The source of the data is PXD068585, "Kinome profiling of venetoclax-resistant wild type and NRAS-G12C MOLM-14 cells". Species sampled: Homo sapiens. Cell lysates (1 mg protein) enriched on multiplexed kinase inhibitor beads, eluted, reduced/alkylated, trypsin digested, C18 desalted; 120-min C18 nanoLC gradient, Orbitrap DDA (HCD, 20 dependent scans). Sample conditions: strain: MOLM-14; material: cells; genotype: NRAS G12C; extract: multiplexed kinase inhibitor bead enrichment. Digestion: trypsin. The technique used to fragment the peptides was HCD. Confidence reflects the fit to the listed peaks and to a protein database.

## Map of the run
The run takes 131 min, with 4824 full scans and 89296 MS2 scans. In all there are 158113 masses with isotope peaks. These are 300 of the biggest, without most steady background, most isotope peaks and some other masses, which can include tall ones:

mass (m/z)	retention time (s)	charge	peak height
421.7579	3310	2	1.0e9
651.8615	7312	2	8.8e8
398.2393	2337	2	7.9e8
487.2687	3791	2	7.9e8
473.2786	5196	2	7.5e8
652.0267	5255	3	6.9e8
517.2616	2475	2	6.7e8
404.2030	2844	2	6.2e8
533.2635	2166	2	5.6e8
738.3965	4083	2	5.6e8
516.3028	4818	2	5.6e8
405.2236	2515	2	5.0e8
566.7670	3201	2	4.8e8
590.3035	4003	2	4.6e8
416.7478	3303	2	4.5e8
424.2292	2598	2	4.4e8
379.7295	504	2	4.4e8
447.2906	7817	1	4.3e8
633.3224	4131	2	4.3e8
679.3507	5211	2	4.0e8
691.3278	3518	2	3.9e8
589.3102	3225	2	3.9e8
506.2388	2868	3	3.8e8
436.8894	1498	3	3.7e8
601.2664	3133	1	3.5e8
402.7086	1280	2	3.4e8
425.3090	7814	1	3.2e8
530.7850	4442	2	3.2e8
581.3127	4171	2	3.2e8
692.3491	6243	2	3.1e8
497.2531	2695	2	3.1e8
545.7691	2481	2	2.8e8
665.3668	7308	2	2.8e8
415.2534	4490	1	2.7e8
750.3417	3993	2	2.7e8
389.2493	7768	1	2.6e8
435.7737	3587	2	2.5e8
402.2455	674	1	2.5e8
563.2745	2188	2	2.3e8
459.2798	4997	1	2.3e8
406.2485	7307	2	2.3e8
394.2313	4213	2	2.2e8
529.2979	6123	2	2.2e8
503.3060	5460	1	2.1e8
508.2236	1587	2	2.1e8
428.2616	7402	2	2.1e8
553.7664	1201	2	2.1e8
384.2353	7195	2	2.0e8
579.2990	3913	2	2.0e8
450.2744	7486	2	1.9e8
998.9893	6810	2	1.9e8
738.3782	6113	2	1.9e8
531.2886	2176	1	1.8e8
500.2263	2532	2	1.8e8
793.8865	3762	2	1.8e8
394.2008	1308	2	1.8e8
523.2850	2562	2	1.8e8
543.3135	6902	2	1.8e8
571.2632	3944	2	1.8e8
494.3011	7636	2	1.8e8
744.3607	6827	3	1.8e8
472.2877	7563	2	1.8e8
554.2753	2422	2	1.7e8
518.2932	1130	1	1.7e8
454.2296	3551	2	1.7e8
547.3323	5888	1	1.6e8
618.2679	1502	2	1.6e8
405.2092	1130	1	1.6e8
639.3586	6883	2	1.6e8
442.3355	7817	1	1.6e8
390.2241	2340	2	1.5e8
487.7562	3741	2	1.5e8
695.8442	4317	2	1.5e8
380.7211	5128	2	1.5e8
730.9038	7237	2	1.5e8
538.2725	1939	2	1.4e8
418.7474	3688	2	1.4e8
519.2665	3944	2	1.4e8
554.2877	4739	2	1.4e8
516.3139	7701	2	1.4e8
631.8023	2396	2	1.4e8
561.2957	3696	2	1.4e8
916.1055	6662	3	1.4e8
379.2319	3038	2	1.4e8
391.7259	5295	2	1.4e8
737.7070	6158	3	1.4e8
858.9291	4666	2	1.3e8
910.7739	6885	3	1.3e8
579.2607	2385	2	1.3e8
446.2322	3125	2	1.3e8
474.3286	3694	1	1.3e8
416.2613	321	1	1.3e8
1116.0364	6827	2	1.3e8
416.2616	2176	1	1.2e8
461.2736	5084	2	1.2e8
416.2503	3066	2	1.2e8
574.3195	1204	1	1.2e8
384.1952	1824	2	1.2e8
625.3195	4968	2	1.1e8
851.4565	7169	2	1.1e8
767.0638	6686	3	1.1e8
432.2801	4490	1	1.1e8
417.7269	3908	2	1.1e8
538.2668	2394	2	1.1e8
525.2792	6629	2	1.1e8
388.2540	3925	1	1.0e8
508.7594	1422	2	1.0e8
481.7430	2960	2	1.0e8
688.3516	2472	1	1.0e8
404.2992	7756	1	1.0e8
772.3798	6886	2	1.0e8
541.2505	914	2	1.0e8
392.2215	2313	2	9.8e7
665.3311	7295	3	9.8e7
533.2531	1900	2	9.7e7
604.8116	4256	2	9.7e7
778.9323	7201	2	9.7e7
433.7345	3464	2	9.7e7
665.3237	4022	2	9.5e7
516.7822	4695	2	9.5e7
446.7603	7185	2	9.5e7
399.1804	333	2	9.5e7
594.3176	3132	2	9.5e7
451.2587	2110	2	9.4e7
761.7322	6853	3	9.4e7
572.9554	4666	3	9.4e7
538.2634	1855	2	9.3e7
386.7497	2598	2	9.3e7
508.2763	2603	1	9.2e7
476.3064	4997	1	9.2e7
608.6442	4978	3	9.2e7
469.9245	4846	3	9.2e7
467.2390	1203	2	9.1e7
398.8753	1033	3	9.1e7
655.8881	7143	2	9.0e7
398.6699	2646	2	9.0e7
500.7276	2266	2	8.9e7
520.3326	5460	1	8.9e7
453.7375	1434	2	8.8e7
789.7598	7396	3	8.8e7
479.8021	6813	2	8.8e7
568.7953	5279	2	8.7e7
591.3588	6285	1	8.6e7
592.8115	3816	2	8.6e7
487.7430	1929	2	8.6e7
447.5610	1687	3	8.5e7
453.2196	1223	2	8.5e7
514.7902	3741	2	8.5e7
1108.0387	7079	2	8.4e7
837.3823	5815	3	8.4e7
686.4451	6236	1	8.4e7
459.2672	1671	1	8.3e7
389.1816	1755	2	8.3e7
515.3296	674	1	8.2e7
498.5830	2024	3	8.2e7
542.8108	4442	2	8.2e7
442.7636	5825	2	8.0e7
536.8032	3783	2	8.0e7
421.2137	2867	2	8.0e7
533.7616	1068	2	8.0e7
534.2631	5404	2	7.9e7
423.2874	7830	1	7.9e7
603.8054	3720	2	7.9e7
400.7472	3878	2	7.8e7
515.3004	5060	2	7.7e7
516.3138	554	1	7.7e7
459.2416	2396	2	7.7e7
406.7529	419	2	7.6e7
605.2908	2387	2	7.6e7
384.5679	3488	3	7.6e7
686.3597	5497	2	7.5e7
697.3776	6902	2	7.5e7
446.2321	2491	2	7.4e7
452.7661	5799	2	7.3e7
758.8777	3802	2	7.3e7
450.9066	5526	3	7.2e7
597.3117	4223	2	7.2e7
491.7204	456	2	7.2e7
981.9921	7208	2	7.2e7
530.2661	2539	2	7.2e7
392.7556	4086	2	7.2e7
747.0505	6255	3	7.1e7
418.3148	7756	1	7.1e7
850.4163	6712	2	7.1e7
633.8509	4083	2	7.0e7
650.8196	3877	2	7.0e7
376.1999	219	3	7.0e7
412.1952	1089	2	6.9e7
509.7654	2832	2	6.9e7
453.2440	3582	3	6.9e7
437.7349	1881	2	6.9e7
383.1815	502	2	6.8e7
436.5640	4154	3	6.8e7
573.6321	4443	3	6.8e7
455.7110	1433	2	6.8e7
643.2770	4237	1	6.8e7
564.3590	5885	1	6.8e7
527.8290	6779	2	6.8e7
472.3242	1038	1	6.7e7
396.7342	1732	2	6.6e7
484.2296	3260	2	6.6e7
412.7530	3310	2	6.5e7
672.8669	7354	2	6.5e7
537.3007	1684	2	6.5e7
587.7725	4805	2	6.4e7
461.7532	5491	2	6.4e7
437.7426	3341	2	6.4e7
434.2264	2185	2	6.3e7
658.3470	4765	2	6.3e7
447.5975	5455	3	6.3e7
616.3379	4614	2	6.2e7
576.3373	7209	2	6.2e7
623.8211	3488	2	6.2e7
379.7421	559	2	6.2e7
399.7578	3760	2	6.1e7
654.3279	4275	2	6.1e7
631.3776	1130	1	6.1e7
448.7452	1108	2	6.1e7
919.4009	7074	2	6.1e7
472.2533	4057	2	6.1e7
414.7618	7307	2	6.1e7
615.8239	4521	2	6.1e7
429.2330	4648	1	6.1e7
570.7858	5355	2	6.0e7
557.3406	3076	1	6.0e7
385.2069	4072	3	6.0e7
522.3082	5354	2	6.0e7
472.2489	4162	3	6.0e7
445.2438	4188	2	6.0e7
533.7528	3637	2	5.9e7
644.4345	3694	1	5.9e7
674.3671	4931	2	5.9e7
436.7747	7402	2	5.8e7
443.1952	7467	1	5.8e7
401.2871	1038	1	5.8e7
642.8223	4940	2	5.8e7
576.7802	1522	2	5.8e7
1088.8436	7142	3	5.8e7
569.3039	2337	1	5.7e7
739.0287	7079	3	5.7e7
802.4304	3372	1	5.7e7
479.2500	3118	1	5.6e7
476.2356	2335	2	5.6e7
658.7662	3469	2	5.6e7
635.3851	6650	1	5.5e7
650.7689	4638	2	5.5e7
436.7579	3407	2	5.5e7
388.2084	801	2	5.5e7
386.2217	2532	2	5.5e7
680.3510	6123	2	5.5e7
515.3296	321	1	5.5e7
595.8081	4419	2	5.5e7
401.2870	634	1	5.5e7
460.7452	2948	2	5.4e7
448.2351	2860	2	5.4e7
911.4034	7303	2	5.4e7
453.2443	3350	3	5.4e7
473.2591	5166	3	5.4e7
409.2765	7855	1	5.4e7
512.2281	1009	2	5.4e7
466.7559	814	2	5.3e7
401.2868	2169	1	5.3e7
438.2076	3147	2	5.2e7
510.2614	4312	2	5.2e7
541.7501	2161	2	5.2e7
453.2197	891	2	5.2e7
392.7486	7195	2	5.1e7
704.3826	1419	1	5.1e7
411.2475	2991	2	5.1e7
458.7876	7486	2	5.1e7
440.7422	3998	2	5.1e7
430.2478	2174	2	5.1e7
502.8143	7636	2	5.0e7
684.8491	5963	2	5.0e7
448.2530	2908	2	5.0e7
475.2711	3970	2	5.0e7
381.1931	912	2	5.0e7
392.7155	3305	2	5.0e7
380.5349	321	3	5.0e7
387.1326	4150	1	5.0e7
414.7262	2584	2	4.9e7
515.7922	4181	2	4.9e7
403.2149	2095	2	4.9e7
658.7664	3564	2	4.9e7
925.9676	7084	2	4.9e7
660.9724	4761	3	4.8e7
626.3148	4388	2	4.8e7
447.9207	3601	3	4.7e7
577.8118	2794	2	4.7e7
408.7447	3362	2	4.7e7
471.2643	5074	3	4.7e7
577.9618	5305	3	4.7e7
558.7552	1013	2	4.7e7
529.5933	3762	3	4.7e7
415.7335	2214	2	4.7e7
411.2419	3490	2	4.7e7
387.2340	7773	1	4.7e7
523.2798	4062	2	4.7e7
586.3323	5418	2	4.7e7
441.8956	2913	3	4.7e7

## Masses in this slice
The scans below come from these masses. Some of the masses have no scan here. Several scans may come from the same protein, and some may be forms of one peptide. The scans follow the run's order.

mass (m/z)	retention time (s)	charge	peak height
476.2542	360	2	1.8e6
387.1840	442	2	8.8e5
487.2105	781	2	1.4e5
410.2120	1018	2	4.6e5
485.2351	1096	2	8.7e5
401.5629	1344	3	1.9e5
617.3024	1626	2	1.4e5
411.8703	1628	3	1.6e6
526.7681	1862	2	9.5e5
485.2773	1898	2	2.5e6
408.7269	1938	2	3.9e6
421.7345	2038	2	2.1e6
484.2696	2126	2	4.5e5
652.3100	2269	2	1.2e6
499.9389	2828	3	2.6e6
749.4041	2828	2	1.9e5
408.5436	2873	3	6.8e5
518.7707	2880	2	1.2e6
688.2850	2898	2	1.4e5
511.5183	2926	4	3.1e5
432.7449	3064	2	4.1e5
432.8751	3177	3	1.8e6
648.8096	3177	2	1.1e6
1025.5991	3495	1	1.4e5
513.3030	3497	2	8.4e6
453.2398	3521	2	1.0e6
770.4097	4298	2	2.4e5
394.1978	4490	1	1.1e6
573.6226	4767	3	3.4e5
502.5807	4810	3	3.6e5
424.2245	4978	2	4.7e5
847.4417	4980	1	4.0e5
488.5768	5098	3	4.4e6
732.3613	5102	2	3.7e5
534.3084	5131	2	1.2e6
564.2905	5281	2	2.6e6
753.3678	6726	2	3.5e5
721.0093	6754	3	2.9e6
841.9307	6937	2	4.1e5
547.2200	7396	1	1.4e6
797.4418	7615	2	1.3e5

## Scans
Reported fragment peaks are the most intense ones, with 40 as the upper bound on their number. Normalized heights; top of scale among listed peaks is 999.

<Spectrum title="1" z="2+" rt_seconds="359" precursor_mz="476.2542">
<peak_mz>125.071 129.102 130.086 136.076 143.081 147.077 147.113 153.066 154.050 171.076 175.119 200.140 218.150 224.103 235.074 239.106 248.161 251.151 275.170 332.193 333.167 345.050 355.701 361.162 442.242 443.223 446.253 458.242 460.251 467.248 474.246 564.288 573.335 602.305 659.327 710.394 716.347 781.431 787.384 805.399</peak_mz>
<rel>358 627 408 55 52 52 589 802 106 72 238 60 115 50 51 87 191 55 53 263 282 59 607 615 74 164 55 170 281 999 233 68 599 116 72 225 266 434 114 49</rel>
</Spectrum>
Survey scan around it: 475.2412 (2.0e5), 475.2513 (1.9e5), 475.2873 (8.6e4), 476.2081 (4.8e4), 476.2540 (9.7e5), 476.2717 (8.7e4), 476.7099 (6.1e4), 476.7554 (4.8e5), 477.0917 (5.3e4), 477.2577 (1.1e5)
Top candidate: [+42.0106]-AGAHLQGGAK
Reliability: 85%
Other contenders: something else - 15%
Marked peaks: 467.248 is precursor-H2O²⁺, 153.066 is b2-H2O, 129.102 is y1-H2O, 361.162 is b4-H2O, 355.701 is y7²⁺, 573.335 is y6, 147.113 is y1, 781.431 is y8, 130.086 is y1-NH3, 460.251 is y5, 716.347 is b8-H2O, 332.193 is y4, 474.246 is b5-H2O, 710.394 is y7, 443.223 is y5-NH3, 602.305 is b6-H2O, 218.150 is y2, 787.384 is b9-H2O, 659.327 is b7-H2O, 171.076 is b2, 200.140 is y2-H2O, 251.151 is internal HL, 275.170 is y3, 143.081 is a2, 224.103 is b3-H2O, 805.399 is b9

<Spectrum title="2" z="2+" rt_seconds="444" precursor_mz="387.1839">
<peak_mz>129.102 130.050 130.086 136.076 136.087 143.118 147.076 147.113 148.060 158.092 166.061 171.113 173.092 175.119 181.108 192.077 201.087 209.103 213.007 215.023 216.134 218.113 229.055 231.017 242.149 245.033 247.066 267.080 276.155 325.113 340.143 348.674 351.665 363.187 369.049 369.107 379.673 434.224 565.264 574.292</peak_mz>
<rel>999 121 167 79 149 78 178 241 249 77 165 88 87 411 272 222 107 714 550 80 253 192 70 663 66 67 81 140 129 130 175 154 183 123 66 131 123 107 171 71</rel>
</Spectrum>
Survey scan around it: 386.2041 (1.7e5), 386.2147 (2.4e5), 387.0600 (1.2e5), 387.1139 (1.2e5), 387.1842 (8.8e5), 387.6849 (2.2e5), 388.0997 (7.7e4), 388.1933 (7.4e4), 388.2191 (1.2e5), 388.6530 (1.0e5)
Top candidate: AHMASKE
Reliability: 99%
Marked peaks: 209.103 is b2, 181.108 is a2, 148.060 is y1, 351.665 is y6²⁺, 340.143 is b3, 565.264 is y5, 276.155 is y2, 363.187 is y3, 130.050 is y1-H2O, 434.224 is y4

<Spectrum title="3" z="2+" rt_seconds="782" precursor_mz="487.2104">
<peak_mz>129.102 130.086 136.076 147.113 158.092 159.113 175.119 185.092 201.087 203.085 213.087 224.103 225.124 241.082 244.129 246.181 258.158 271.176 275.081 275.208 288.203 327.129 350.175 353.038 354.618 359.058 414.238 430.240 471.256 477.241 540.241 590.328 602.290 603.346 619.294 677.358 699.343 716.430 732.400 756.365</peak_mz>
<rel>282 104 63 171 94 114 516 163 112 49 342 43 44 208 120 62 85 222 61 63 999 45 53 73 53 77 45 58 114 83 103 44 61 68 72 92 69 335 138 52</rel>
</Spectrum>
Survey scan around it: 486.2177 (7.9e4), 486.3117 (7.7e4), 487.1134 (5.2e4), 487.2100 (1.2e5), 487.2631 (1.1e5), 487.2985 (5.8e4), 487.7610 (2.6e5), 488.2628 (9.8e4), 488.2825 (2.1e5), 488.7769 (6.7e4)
Top candidate: C[+57.0215]GGPGDASPR
Reliability: 99%
Marked peaks: 175.119 is y1, 158.092 is y1-NH3, 699.343 is y7, 602.290 is y6, 275.081 is b3, 430.240 is y4, 350.175 is y7²⁺, 756.365 is y8

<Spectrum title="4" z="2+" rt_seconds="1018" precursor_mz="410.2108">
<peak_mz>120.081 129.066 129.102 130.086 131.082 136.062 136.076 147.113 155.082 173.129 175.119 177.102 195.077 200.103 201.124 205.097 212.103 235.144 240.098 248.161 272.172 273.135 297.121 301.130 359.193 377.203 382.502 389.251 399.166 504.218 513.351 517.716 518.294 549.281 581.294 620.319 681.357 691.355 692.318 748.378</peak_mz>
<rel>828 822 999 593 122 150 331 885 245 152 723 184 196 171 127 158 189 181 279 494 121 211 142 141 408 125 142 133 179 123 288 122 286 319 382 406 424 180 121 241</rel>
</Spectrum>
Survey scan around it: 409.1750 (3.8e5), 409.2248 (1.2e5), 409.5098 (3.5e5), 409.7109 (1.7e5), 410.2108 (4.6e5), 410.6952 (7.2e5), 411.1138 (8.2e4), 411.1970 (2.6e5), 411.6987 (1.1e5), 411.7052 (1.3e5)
Top candidate: AGAAC[+57.0215]TLR
Reliability: 99%
Marked peaks: 129.066 is b2, 175.119 is y1, 620.319 is y5, 549.281 is y4, 748.378 is y7, 691.355 is y6, 200.103 is b3, 389.251 is y3

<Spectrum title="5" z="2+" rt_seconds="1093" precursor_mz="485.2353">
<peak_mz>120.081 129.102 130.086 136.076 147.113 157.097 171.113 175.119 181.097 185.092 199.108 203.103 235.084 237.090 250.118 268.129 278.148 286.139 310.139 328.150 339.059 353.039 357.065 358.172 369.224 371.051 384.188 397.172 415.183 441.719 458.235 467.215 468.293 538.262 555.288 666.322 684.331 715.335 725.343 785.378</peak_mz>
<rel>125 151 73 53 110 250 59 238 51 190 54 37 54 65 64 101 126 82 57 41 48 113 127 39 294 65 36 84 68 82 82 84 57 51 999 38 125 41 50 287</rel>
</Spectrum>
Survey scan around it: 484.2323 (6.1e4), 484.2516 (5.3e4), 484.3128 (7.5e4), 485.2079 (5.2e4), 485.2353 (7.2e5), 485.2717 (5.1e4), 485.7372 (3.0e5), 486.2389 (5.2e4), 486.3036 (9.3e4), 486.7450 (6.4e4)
Top candidate: SPTEPGPER
Reliability: 99%
Marked peaks: 555.288 is y5, 785.378 is y7, 157.097 is a2, 175.119 is y1, 185.092 is b2, 278.148 is y5²⁺, 684.331 is y6, 268.129 is b3-H2O, 397.172 is b4-H2O, 441.719 is y8²⁺, 286.139 is b3, 458.235 is y4, 415.183 is b4, 171.113 is internal PT-CO, 310.139 is internal PTE-H2O, 199.108 is internal PT, 181.097 is internal PT-H2O, 538.262 is y5-NH3, 328.150 is internal PTE, 384.188 is y3-NH3

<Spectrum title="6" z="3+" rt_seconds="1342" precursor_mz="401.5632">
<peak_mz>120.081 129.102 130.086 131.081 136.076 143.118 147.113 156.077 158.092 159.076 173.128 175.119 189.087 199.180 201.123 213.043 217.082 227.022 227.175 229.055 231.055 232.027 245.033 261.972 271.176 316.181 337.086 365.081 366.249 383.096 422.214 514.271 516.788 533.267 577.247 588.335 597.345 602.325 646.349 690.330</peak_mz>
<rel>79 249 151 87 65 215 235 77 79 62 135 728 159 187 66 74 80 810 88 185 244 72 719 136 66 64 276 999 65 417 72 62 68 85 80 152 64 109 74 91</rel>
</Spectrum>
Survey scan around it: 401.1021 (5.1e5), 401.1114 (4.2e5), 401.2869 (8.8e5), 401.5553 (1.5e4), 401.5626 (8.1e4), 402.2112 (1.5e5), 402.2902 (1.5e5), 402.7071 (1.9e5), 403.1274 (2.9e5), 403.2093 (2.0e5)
Top candidate: AVLGQHSHVVR
Reliability: 50%
Other contenders: something else - 50%
Marked peaks: 175.119 is y1, 143.118 is a2, 588.335 is b6-H2O, 158.092 is y1-NH3, 516.788 is y9²⁺, 597.345 is y5

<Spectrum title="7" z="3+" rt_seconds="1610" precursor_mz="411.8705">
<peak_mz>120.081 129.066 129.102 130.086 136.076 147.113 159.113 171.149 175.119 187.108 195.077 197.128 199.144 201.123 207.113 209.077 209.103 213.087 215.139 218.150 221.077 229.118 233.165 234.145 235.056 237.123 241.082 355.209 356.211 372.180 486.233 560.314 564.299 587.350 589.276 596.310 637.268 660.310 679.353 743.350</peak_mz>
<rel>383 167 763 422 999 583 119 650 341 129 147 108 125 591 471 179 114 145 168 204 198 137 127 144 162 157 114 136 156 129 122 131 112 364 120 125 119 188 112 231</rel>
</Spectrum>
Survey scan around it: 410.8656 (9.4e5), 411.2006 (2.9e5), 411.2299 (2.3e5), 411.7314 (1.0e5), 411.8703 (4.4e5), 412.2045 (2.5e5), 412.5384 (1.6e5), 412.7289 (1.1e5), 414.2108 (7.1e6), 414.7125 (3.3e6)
Top candidate: VVDLM[+15.9949]AHM[+15.9949]ASK
Reliability: 99%
Marked peaks: 129.102 is y1-H2O, 171.149 is a2, 147.113 is y1, 130.086 is y1-NH3, 743.350 is y7-CH4SO, 660.310 is y6, 234.145 is y2, 199.144 is b2, 589.276 is y5

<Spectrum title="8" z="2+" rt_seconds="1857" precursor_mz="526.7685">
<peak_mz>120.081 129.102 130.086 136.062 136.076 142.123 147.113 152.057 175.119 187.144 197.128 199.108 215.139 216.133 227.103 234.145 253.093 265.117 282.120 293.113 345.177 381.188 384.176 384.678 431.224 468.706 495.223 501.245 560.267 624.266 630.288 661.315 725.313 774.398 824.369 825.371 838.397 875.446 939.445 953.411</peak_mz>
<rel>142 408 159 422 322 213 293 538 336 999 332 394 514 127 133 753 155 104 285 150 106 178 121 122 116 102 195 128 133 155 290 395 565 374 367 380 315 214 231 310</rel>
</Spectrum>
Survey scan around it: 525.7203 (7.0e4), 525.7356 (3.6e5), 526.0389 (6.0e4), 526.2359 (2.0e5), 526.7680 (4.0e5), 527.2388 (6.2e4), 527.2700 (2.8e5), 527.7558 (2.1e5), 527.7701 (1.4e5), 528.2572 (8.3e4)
Top candidate: ITITESNM[+15.9949]K
Reliability: 99%
Marked peaks: 187.144 is a2, 725.313 is y6, 215.139 is b2, 129.102 is y1-H2O, 661.315 is y6-CH4SO, 774.398 is y7-CH4SO, 197.128 is b2-H2O, 838.397 is y7, 147.113 is y1, 939.445 is y8, 875.446 is y8-CH4SO, 495.223 is y4, 130.086 is y1-NH3, 624.266 is y5, 560.267 is y5-CH4SO, 431.224 is y4-CH4SO

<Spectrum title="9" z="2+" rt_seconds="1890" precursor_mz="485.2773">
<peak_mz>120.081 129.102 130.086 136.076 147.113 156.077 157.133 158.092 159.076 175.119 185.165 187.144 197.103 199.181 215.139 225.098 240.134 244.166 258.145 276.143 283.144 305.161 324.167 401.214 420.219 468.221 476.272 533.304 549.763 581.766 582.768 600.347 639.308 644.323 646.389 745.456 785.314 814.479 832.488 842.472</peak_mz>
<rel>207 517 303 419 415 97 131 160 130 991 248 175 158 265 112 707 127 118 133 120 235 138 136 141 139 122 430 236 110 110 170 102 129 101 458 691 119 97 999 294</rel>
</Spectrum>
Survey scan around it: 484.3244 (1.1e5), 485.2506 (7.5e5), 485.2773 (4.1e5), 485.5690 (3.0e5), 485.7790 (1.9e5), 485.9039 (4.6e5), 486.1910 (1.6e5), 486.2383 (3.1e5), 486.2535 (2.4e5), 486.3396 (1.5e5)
Top candidate: HSVLLSASR
Reliability: 99%
Marked peaks: 832.488 is y8, 175.119 is y1, 225.098 is b2, 745.456 is y7, 646.389 is y6, 476.272 is precursor-H2O²⁺, 533.304 is y5, 158.092 is y1-NH3, 197.103 is a2, 420.219 is y4, 324.167 is b3, 159.076 is internal SA, 814.479 is y8-H2O

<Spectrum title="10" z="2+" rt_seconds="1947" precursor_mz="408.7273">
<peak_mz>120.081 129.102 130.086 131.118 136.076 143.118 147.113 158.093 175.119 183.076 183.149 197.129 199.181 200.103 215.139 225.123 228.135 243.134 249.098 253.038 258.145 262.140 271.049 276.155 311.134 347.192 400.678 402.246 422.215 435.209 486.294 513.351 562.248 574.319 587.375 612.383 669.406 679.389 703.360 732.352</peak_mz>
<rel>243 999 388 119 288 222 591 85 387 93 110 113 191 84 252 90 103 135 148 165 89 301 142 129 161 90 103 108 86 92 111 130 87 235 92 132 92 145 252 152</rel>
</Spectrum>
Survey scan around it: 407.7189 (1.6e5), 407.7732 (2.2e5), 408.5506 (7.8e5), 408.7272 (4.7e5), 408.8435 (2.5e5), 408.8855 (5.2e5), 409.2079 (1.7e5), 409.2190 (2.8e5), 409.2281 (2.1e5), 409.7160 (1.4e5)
Top candidate: IELNAEK
Reliability: 95%
Marked peaks: 129.102 is y1-H2O, 147.113 is y1, 130.086 is y1-NH3, 215.139 is a2, 703.360 is y6, 574.319 is y5, 243.134 is b2, 276.155 is y2, 225.123 is b2-H2O, 347.192 is y3, 258.145 is y2-H2O

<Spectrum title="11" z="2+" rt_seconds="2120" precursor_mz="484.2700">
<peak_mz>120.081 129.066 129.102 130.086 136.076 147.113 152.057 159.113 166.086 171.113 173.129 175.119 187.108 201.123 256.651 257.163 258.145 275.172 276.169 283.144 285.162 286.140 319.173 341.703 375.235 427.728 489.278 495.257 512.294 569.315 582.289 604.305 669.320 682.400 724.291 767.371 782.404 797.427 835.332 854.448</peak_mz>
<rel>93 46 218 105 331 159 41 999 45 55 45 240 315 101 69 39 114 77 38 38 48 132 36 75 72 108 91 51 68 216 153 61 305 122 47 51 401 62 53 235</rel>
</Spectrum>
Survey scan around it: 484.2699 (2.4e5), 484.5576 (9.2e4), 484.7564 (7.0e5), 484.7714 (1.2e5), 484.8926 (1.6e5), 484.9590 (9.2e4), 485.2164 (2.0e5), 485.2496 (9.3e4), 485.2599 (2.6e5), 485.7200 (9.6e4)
Top candidate: IGDLGHVTR
Reliability: 99%
Marked peaks: 175.119 is y1, 854.448 is y8, 569.315 is y5, 286.140 is b3, 682.400 is y6, 258.145 is a3, 427.728 is y8²⁺, 341.703 is y6²⁺, 375.235 is y3, 256.651 is y4²⁺, 512.294 is y4, 797.427 is y7, 171.113 is b2, 285.162 is y5²⁺, 276.169 is y2
Probable second peptide in the scan: SDYDGIGSR (2+), giving 319.173 is y3, 489.278 is y5, 604.305 is y6, 767.371 is y7

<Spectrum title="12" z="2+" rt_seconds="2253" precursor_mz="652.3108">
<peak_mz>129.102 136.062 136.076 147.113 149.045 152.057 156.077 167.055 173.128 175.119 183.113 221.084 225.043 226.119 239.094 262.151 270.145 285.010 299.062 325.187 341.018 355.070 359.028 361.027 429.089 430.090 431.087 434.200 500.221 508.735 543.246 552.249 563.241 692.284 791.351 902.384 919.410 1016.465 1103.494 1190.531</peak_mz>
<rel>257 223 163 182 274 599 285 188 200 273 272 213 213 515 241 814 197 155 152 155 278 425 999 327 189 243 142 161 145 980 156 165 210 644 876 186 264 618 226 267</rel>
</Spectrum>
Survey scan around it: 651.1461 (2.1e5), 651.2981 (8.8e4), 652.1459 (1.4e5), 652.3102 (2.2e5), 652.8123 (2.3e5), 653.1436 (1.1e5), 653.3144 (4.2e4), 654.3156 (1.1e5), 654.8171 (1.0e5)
Top candidate: ISSPQVEEGDSR
Reliability: 99%
Marked peaks: 508.735 is y9²⁺, 791.351 is y7, 262.151 is y2, 692.284 is y6, 1016.465 is y9, 226.119 is internal PQ, 175.119 is y1, 183.113 is b2-H2O, 1190.531 is y11, 919.410 is y8, 1103.494 is y10, 563.241 is y5, 173.128 is a2, 270.145 is b3-H2O, 902.384 is y8-NH3, 552.249 is y10²⁺, 434.200 is y4, 543.246 is y10-H2O²⁺, 325.187 is internal PQV, 500.221 is y9-NH3²⁺

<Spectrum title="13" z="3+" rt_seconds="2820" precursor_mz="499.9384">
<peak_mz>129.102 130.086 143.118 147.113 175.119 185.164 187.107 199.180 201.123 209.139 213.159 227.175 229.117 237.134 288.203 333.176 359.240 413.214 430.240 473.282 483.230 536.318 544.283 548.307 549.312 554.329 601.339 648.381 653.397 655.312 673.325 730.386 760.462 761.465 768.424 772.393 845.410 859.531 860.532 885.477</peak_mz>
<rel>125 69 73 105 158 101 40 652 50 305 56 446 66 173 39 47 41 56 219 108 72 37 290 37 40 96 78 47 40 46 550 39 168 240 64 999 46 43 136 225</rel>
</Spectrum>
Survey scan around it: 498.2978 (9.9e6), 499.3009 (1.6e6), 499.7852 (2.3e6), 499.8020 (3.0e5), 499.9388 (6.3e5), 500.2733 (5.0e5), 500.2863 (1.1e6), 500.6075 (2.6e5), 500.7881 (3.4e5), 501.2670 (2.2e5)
Top candidate: KPLAGSVDEQNALR
Reliability: 90%
Marked peaks: 175.119 is y1, 473.282 is y4, 554.329 is b6, 601.339 is y5, 768.424 is b8, 845.410 is y7, 359.240 is y3, 653.397 is b7, 288.203 is y2, 730.386 is y6, 536.318 is b6-H2O

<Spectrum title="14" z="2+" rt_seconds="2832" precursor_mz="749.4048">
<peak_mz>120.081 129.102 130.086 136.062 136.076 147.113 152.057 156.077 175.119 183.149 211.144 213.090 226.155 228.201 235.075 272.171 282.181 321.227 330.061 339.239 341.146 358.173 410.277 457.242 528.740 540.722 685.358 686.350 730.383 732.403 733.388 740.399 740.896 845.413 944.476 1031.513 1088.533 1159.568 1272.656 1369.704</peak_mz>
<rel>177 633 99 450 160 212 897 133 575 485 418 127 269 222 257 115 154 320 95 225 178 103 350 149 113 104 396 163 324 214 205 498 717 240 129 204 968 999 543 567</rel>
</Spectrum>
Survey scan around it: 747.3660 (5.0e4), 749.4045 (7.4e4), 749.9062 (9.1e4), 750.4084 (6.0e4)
Same neutral mass as scan 13, in a different charge state and at about the same time. The peaks in common include that scan's y1, y6 and y7.
Top candidate: KPLAGSVDEQNALR
Reliability: 99%
Marked peaks: 1159.568 is y11, 1088.533 is y10, 740.896 is precursor-NH3²⁺, 175.119 is y1, 1369.704 is y13, 1272.656 is y12, 740.399 is precursor-H2O²⁺, 183.149 is internal PL-CO, 211.144 is internal PL, 685.358 is y13²⁺, 410.277 is b4, 730.383 is y6, 321.227 is b3-H2O, 226.155 is b2, 845.413 is y7, 339.239 is b3, 1031.513 is y9, 282.181 is internal PLA, 944.476 is y8

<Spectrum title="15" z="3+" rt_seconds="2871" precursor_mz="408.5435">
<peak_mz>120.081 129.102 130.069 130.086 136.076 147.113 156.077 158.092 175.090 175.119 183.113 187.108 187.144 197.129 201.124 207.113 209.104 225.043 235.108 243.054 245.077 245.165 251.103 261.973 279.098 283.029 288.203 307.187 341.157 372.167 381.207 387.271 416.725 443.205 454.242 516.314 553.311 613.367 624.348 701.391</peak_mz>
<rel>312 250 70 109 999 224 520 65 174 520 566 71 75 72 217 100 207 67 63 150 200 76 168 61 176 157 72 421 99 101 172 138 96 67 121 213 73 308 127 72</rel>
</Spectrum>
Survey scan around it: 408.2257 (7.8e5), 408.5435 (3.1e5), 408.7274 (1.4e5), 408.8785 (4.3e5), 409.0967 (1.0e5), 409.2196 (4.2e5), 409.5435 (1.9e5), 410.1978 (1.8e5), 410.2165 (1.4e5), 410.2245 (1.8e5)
Top candidate: EVYAHAVLGQH
Reliability: 99%
Marked peaks: 136.076 is imm(Y), 156.077 is y1, 201.124 is a2, 381.207 is y7²⁺, 624.348 is y6, 454.242 is y4, 372.167 is internal YAH, 341.157 is y3, 416.725 is y8²⁺, 553.311 is y5, 443.205 is internal YAHA

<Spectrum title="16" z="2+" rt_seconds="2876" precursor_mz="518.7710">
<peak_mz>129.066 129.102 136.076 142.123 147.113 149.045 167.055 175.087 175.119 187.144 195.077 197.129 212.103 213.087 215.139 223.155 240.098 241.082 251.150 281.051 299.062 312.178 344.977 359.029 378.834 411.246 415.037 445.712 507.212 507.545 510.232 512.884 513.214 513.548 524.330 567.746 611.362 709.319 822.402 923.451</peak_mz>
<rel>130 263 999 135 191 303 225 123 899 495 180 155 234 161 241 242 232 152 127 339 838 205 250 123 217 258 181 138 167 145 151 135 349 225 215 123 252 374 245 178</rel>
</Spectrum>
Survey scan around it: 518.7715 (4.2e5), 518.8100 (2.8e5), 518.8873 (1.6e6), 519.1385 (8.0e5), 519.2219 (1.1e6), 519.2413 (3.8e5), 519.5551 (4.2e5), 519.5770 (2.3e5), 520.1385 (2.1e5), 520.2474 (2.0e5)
Relative to scan 8, the neutral mass is about 16.00 Da lighter. The peaks in common include that scan's b2 and y1. Shifted by that mass: that scan's y6 to 709.319, y7 to 822.402, y8 to 923.451.
Top candidate: ITITESNMK
Reliability: 99%
Marked peaks: 187.144 is a2, 709.319 is y6, 129.102 is y1-H2O, 822.402 is y7, 215.139 is b2, 147.113 is y1, 923.451 is y8, 197.129 is b2-H2O

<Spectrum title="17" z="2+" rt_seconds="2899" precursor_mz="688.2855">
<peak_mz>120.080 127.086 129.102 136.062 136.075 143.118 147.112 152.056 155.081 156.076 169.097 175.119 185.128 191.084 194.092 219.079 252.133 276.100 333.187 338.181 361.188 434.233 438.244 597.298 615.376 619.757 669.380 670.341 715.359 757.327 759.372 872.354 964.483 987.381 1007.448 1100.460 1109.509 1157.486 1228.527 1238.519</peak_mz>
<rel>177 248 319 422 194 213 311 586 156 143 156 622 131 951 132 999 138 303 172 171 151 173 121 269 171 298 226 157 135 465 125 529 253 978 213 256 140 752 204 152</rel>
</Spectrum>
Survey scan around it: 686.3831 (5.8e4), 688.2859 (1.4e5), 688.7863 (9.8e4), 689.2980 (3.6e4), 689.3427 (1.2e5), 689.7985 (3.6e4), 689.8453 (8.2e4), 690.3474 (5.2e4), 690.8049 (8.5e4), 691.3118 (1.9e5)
Top candidate: M[+15.9949]AGIDDC[+57.0215]YTSAR
Reliability: 99%
Marked peaks: 219.079 is b2, 987.381 is y8, 191.084 is a2, 1157.486 is y10, 175.119 is y1, 872.354 is y7, 757.327 is y6, 276.100 is b3, 597.298 is y5, 1100.460 is y9, 1228.527 is y11, 136.075 is imm(Y), 434.233 is y4, 333.187 is y3, 155.081 is b2-CH4SO

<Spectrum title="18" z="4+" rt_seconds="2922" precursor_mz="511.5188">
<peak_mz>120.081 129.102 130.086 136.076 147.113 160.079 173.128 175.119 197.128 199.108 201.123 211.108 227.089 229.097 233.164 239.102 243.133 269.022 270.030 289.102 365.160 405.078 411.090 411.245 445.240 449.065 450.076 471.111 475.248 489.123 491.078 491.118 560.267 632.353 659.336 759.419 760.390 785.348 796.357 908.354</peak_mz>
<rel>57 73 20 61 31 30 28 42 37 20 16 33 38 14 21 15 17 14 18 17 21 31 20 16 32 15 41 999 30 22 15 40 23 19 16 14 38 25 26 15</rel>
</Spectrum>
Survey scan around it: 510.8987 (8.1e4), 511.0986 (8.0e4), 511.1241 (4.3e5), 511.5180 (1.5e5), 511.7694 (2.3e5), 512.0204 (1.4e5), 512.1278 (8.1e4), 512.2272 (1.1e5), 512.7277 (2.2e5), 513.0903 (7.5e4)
Top candidate: MTTVHAITATQKTVDGPSGK
Reliability: 90%
Marked peaks: 129.102 is y1-H2O, 760.390 is y8, 445.240 is y5, 147.113 is y1, 560.267 is y6, 130.086 is y1-NH3, 659.336 is y7

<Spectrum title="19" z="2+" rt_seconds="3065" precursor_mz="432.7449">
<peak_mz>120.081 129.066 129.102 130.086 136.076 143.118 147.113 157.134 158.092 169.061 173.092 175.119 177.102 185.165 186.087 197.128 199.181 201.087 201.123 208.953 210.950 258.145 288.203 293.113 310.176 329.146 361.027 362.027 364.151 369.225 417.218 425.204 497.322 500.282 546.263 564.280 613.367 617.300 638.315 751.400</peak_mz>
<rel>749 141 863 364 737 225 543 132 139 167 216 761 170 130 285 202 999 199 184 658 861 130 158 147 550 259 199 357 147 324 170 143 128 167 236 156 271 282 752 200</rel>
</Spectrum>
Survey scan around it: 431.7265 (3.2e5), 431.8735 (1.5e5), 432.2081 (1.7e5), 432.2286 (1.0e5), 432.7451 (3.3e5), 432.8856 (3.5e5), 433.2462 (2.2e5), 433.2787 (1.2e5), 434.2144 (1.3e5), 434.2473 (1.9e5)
Top candidate: IIGGVDYK
Reliability: 98%
Marked peaks: 199.181 is a2, 129.102 is y1-H2O, 638.315 is y6, 136.076 is imm(Y), 310.176 is y2, 147.113 is y1, 130.086 is y1-NH3, 329.146 is internal GGVD, 751.400 is y7, 425.204 is y3
Probable second peptide in the scan: AEYEALAEQNR (3+), giving 175.119 is y1, 201.087 is b2, 364.151 is b3, 417.218 is y3, 546.263 is y4, 617.300 is y5

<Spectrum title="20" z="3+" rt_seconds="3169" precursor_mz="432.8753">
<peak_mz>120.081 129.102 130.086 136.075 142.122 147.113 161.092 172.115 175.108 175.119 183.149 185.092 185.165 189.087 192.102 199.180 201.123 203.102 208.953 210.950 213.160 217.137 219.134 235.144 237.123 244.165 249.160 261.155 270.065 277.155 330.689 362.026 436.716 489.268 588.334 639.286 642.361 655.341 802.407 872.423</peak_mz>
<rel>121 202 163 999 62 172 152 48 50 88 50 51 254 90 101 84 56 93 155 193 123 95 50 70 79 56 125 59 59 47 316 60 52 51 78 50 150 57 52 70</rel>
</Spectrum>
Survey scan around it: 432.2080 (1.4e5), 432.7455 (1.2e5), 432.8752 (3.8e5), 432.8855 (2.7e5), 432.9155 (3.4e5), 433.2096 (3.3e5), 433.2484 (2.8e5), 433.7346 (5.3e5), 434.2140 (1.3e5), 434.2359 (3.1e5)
Top candidate: YTTEFHELEK
Reliability: 90%
Marked peaks: 136.075 is imm(Y), 129.102 is y1-H2O, 147.113 is y1, 130.086 is y1-NH3, 120.081 is imm(F), 237.123 is a2, 655.341 is y5, 802.407 is y6

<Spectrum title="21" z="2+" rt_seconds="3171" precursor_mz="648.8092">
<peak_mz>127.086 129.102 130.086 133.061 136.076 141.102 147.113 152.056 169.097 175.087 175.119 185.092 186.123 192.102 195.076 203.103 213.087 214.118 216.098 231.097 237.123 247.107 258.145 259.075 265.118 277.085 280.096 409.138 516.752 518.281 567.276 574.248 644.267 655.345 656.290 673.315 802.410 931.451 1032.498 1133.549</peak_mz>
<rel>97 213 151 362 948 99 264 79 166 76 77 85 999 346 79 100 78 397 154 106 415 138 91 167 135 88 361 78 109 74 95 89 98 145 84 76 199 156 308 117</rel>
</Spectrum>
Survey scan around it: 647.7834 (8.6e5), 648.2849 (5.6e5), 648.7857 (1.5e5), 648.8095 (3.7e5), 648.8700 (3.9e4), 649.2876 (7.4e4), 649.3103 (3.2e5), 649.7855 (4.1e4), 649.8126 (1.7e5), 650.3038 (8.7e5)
The same neutral mass as scan 20, in a different charge state and at about the same time. Shared peaks include scan 20's y1, y5 and y6.
Top candidate: YTTEFHELEK
Reliability: 99%
Marked peaks: 136.076 is imm(Y), 237.123 is a2, 1032.498 is y8, 147.113 is y1, 129.102 is y1-H2O, 802.410 is y6, 931.451 is y7, 130.086 is y1-NH3, 655.345 is y5, 247.107 is b2-H2O, 265.118 is b2, 1133.549 is y9, 516.752 is y8²⁺, 231.097 is internal TE, 203.103 is internal TT, 567.276 is y9²⁺, 258.145 is y2-H2O, 185.092 is internal TT-H2O, 213.087 is internal TE-H2O, 518.281 is y4

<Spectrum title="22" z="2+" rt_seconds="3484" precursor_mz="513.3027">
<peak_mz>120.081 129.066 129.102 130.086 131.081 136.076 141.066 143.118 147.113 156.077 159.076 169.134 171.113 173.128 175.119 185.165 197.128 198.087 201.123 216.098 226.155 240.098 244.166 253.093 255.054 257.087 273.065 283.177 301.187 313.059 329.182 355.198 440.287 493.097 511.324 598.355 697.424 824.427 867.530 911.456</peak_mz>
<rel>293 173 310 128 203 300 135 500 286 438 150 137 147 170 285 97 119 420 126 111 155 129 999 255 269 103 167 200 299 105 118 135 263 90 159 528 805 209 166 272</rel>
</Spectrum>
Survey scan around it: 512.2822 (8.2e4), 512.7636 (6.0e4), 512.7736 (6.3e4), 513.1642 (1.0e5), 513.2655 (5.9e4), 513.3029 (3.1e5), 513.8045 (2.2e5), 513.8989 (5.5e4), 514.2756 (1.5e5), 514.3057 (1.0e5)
Top candidate: GTGIVSAPVPK
Reliability: 99%
Marked peaks: 244.166 is y2, 697.424 is y7, 598.355 is y6, 143.118 is internal GI-CO, 198.087 is b3-H2O, 129.102 is y1-H2O, 301.187 is a4, 147.113 is y1, 440.287 is y4, 131.081 is a2, 867.530 is y9, 511.324 is y5, 226.155 is y2-H2O, 159.076 is b2, 171.113 is internal GI, 169.134 is internal PV-CO, 141.066 is b2-H2O, 355.198 is internal VSAP, 130.086 is y1-NH3, 197.128 is internal PV, 329.182 is b4, 216.098 is b3

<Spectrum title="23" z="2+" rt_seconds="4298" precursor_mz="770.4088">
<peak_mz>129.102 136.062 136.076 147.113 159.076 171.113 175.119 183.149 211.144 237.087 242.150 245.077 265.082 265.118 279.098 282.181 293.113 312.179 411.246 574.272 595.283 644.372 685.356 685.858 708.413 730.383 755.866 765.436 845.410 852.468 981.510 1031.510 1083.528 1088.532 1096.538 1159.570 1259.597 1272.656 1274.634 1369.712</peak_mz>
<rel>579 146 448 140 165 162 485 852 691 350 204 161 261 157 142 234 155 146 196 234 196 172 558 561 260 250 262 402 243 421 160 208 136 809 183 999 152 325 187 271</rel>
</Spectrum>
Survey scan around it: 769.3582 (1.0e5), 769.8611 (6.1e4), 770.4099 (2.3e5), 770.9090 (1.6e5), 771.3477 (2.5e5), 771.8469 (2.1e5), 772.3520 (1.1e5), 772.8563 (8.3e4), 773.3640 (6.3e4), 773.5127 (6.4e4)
Against scan 14, the neutral mass is about 42.01 Da heavier. Shared peaks include that scan's y6, y7, y9, y10, y11, y12, y13 and y13²⁺.
Top candidate: [+42.0106]-KPLAGSVDEQNALR
Reliability: 90%
Marked peaks: 1159.570 is y11, 1088.532 is y10, 685.858 is y13²⁺ M+1, 685.356 is y13²⁺, 175.119 is y1, 1272.656 is y12, 1369.712 is y13, 730.383 is y6, 845.410 is y7, 282.181 is internal PLA, 1031.510 is y9, 242.150 is internal LAG, 171.113 is b1

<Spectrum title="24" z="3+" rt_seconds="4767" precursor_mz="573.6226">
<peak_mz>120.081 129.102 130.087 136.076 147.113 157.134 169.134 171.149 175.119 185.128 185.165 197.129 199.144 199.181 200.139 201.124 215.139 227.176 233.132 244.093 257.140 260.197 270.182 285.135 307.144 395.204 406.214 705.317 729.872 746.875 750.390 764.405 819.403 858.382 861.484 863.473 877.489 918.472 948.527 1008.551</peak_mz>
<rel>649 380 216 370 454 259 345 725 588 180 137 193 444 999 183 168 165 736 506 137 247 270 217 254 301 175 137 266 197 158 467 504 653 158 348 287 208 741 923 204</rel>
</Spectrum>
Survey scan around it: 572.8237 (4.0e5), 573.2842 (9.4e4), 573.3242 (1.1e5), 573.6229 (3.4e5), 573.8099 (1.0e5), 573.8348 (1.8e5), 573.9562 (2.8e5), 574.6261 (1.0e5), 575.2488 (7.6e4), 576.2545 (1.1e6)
Top candidate: M[+15.9949]LLETDHINQIGYR
Reliability: 90%
Marked peaks: 175.119 is y1, 233.132 is a2, 750.390 is y6, 136.076 is imm(Y), 863.473 is y7, 729.872 is y12²⁺, 197.129 is b2-CH4SO, 395.204 is y3

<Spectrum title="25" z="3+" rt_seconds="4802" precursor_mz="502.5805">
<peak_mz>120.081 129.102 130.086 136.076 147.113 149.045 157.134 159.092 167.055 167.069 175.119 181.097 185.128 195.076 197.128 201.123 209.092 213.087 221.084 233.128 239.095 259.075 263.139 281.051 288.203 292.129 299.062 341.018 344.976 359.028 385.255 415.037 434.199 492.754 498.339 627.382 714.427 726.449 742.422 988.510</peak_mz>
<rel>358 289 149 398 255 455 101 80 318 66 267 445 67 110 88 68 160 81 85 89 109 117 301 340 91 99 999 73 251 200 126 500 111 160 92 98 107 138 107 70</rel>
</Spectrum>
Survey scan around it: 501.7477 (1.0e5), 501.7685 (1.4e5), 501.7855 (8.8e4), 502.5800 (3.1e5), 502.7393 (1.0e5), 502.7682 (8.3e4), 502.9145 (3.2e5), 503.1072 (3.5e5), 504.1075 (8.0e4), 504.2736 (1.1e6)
Top candidate: [+42.0106]-SPYQEFTDHLVK
Reliability: 40%
Other contenders: something else - 60%
Marked peaks: 136.076 is imm(Y), 120.081 is imm(F), 129.102 is y1-H2O, 147.113 is y1, 209.092 is b2-H2O, 130.086 is y1-NH3, 988.510 is y8

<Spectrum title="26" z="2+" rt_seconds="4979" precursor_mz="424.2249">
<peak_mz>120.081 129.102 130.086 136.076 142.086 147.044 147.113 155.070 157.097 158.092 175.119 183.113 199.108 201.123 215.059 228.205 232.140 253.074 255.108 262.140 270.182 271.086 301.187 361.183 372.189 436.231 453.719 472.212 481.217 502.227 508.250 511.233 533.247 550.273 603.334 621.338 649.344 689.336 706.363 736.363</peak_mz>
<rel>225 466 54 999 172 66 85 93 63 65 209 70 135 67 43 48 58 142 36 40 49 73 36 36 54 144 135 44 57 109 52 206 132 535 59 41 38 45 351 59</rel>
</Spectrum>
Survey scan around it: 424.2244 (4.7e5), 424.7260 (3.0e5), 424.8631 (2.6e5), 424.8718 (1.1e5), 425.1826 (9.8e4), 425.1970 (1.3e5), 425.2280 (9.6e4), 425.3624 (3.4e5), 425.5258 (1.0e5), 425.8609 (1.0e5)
Top candidate: [+42.0106]-VGVNGFGR
Reliability: 90%
Marked peaks: 550.273 is y5, 129.102 is internal GV-CO, 706.363 is y7, 120.081 is imm(F), 175.119 is y1, 142.086 is b1, 436.231 is y4, 199.108 is b2, 533.247 is y5-NH3, 158.092 is y1-NH3, 157.097 is internal GV, 232.140 is y2, 270.182 is a3, 689.336 is y7-NH3, 649.344 is y6

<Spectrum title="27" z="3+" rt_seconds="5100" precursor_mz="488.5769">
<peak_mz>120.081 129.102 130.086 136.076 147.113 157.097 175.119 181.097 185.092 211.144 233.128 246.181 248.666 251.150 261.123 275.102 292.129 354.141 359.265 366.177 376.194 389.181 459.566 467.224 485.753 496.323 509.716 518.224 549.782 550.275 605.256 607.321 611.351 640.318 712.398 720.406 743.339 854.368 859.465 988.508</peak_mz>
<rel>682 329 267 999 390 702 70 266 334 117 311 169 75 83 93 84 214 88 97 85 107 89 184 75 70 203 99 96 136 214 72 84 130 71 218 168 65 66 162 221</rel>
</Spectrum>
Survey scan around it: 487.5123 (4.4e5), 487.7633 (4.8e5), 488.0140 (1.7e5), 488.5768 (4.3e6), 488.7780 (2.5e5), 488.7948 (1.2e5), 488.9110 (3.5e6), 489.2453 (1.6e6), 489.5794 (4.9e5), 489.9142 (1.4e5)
Top candidate: SPYQEFTDHLVK
Reliability: 99%
Marked peaks: 136.076 is imm(Y), 157.097 is a2, 120.081 is imm(F), 147.113 is y1, 185.092 is b2, 129.102 is y1-H2O, 233.128 is internal PY-CO, 130.086 is y1-NH3, 988.508 is y8, 712.398 is y6, 550.275 is y9-NH3²⁺, 292.129 is internal YQ, 496.323 is y4, 459.566 is y11³⁺, 246.181 is y2, 859.465 is y7, 549.782 is y9-H2O²⁺, 611.351 is y5, 359.265 is y3, 518.224 is internal PYQE, 261.123 is internal PY, 389.181 is internal PYQ, 354.141 is internal TDH, 366.177 is internal DHL, 251.150 is internal HL, 248.666 is y4²⁺, 467.224 is internal TDHL, 605.256 is b5, 640.318 is y10²⁺, 485.753 is y8-H2O²⁺

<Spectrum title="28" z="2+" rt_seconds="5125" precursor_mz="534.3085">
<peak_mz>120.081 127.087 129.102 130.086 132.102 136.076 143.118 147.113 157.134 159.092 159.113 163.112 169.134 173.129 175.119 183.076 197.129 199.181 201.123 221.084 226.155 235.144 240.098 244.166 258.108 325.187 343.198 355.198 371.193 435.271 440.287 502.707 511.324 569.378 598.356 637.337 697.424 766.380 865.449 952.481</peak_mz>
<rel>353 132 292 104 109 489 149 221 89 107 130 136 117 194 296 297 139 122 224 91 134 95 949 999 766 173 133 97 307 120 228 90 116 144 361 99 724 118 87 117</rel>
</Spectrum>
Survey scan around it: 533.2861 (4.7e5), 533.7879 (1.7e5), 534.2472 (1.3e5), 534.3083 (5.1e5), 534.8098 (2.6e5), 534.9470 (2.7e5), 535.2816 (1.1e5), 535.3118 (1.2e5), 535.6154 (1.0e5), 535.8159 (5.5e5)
Relative to scan 22, the neutral mass is about 42.01 Da heavier. Recurring here: that scan's y1, y2, y4, y5, y6 and y7. Moved by the same mass: scan 22's b3 to 258.108, b4 to 371.193.
Top candidate: [+42.0106]-GTGIVSAPVPK
Reliability: 90%
Marked peaks: 244.166 is y2, 240.098 is b3-H2O, 258.108 is b3, 697.424 is y7, 598.356 is y6, 371.193 is b4, 183.076 is b2-H2O, 129.102 is y1-H2O, 440.287 is y4, 147.113 is y1, 197.129 is internal PV, 226.155 is y2-H2O, 343.198 is a4, 169.134 is internal PV-CO, 511.324 is y5, 130.086 is y1-NH3, 355.198 is internal VSAP

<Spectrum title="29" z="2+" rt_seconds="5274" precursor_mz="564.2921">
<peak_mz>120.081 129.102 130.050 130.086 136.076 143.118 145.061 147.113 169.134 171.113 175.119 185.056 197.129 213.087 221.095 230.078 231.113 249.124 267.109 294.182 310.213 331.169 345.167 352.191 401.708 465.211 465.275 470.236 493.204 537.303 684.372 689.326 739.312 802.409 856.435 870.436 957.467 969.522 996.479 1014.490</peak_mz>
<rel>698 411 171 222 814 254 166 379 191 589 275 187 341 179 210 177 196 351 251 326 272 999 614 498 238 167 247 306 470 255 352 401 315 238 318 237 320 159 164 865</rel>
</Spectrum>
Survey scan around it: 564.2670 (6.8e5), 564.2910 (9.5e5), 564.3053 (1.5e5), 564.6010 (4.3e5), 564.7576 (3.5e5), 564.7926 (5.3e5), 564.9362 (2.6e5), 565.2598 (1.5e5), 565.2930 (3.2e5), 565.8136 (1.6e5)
Top candidate: IGSGEFGSVFK
Reliability: 99%
Marked peaks: 1014.490 is y10, 120.081 is imm(F), 171.113 is b2, 129.102 is y1-H2O, 147.113 is y1, 684.372 is y6, 294.182 is y2, 957.467 is y9, 470.236 is y9-H2O²⁺, 537.303 is y5, 143.118 is a2, 870.436 is y8, 130.086 is y1-NH3, 996.479 is y10-H2O

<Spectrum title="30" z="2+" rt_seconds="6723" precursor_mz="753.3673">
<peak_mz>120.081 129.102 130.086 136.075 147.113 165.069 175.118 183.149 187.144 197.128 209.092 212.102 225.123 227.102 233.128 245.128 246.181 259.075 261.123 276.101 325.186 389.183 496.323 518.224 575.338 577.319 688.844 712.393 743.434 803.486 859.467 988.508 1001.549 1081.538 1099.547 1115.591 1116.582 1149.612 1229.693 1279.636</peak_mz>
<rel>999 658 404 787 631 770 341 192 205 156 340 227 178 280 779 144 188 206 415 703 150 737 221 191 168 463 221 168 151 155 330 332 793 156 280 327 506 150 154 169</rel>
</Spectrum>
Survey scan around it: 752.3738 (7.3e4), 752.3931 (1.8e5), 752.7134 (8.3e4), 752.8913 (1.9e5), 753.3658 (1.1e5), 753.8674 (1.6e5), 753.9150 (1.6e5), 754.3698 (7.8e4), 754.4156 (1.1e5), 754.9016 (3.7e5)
Against scan 27, the neutral mass is about 42.01 Da heavier. The peaks in common include scan 27's y1, y2, y4, y6, y7 and y8. Moved by the same mass: that scan's b2 to 227.102.
Top candidate: [+42.0106]-SPYQEFTDHLVK
Reliability: 90%
Marked peaks: 120.081 is imm(F), 136.075 is imm(Y), 233.128 is internal PY-CO, 389.183 is internal PYQ, 129.102 is y1-H2O, 147.113 is y1, 261.123 is internal PY, 130.086 is y1-NH3, 209.092 is b2-H2O, 988.508 is y8, 859.467 is y7, 227.102 is b2, 1099.547 is y9-NH3, 496.323 is y4, 688.844 is y11²⁺, 518.224 is b4, 246.181 is y2, 1279.636 is y10, 712.393 is y6

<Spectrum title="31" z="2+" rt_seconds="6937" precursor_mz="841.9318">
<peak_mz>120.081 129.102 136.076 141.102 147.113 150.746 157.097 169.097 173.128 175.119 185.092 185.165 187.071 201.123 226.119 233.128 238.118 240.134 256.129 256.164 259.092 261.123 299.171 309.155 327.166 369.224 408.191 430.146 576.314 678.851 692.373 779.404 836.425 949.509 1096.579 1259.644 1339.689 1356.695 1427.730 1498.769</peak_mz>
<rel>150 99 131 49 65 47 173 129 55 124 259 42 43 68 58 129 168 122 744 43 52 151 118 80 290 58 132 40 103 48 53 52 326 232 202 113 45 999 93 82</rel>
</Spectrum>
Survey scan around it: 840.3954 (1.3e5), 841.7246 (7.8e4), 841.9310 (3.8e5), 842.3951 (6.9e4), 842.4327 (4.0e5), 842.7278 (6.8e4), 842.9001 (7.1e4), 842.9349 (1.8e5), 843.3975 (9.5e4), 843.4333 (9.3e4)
Top candidate: SPAAPYFLGSSFSPVR
Reliability: 99%
Marked peaks: 1356.695 is y12, 256.129 is b3, 836.425 is y8, 327.166 is b4, 185.092 is b2, 949.509 is y9, 1096.579 is y10, 157.097 is a2, 238.118 is b3-H2O, 261.123 is internal PY, 120.081 is imm(F), 408.191 is internal PYF, 136.076 is imm(Y), 233.128 is internal PY-CO, 169.097 is internal PA, 175.119 is y1, 240.134 is internal PAA, 299.171 is a4, 1259.644 is y11, 1427.730 is y13, 1498.769 is y14, 309.155 is b4-H2O, 692.373 is y6, 779.404 is y7, 141.102 is internal PA-CO, 678.851 is y12²⁺

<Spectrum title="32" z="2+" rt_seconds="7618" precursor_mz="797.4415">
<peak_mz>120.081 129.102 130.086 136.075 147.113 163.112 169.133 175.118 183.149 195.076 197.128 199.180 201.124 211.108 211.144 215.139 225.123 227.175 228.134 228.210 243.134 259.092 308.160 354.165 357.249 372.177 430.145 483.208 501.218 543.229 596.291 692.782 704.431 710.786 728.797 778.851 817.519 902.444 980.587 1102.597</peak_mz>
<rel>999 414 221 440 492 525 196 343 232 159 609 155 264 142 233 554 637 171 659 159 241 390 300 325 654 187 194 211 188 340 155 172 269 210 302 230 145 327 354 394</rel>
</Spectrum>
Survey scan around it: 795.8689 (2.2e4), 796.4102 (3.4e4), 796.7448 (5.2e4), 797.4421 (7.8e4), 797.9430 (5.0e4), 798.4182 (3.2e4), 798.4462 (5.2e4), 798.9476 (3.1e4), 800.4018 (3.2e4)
Top candidate: [+42.0106]-SLEEIYLFSLPIK
Reliability: 80%
Other contenders: something else - 20%
Marked peaks: 120.081 is imm(F), 357.249 is y3, 225.123 is b2-H2O, 215.139 is a2, 147.113 is y1, 136.075 is imm(Y), 129.102 is y1-H2O, 259.092 is internal EE, 980.587 is y8, 354.165 is b3-H2O, 704.431 is y6, 201.124 is internal SL, 243.134 is b2, 211.144 is internal LP, 183.149 is internal LP-CO, 130.086 is y1-NH3, 483.208 is b4-H2O, 501.218 is b4, 372.177 is b3, 596.291 is b5-H2O, 817.519 is y7

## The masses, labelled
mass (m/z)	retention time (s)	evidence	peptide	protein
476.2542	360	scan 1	[+42.0106]-AGAHLQGGAK	GAPDH
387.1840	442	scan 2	AHMASKE	GAPDH
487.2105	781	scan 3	C[+57.0215]GGPGDASPR	WEE1
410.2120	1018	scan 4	AGAAC[+57.0215]TLR	WEE1
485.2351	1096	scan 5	SPTEPGPER	WEE1
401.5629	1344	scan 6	AVLGQHSHVVR (only a guess)	WEE1, if the peptide is right
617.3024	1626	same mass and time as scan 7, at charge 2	VVDLM[+15.9949]AHM[+15.9949]ASK	GAPDH
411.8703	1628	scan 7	VVDLM[+15.9949]AHM[+15.9949]ASK	GAPDH
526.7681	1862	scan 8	ITITESNM[+15.9949]K	WEE1
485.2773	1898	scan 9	HSVLLSASR	WEE1
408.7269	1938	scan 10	IELNAEK	WEE1 (or a close relative)
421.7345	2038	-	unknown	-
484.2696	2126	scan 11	IGDLGHVTR	WEE1
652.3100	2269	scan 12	ISSPQVEEGDSR	WEE1
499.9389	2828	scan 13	KPLAGSVDEQNALR	WEE1
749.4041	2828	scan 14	KPLAGSVDEQNALR	WEE1
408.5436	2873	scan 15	EVYAHAVLGQH	WEE1
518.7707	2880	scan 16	ITITESNMK	WEE1
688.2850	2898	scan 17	M[+15.9949]AGIDDC[+57.0215]YTSAR	RPS2
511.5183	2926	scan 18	MTTVHAITATQKTVDGPSGK	GAPDH
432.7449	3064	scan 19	IIGGVDYK	MED23
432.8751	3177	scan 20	YTTEFHELEK	WEE1
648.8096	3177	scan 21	YTTEFHELEK	WEE1
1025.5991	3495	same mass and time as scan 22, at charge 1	GTGIVSAPVPK	RPS2
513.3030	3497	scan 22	GTGIVSAPVPK	RPS2
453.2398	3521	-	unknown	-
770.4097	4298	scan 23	[+42.0106]-KPLAGSVDEQNALR	WEE1
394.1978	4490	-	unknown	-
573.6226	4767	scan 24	M[+15.9949]LLETDHINQIGYR	MED23
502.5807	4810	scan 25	[+42.0106]-SPYQEFTDHLVK (only a guess)	RPS2, if the peptide is right
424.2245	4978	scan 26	[+42.0106]-VGVNGFGR	GAPDH
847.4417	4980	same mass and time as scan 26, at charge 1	[+42.0106]-VGVNGFGR	GAPDH
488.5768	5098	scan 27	SPYQEFTDHLVK	RPS2
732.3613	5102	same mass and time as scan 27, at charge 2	SPYQEFTDHLVK	RPS2
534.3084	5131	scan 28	[+42.0106]-GTGIVSAPVPK	RPS2
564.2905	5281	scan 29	IGSGEFGSVFK	WEE1
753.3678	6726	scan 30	[+42.0106]-SPYQEFTDHLVK	RPS2
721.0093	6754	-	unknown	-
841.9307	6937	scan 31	SPAAPYFLGSSFSPVR	WEE1
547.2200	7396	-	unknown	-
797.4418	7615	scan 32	[+42.0106]-SLEEIYLFSLPIK (uncertain)	RPS2, if the peptide is right

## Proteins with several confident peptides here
- Scans 1, 2, 7, 18 and 26: 5 peptides of Glyceraldehyde-3-phosphate dehydrogenase (GAPDH, P04406). These scans cover residues 6-13, 108-117, 175-194 and 324-335 of its 335 residues.
- Scans 3, 4, 5, 8, 9, 10, 11, 12, 13, 14, 15, 16, 20, 21, 23, 29 and 31: 13 peptides of Wee1-like protein kinase (WEE1, P30291). These scans cover residues 15-22, 67-75, 127-152, 284-292, 295-315, 332-356, 461-481, 566-574 and 582-588 of its 646 residues. 1 of the peptides could also come from a close relative. Scan 6 may belong here too.
- Scans 17, 22, 27, 28 and 30: 3 peptides of Small ribosomal subunit protein uS5 (RPS2, P15880). These scans cover residues 201-211, 216-227 and 264-275 of its 293 residues. Scans 25 and 32 may belong here too.
- Scans 19 and 24: 2 peptides of Mediator of RNA polymerase II transcription subunit 23 (MED23, Q9ULK4). These scans cover residues 125-132 and 796-809 of its 1368 residues.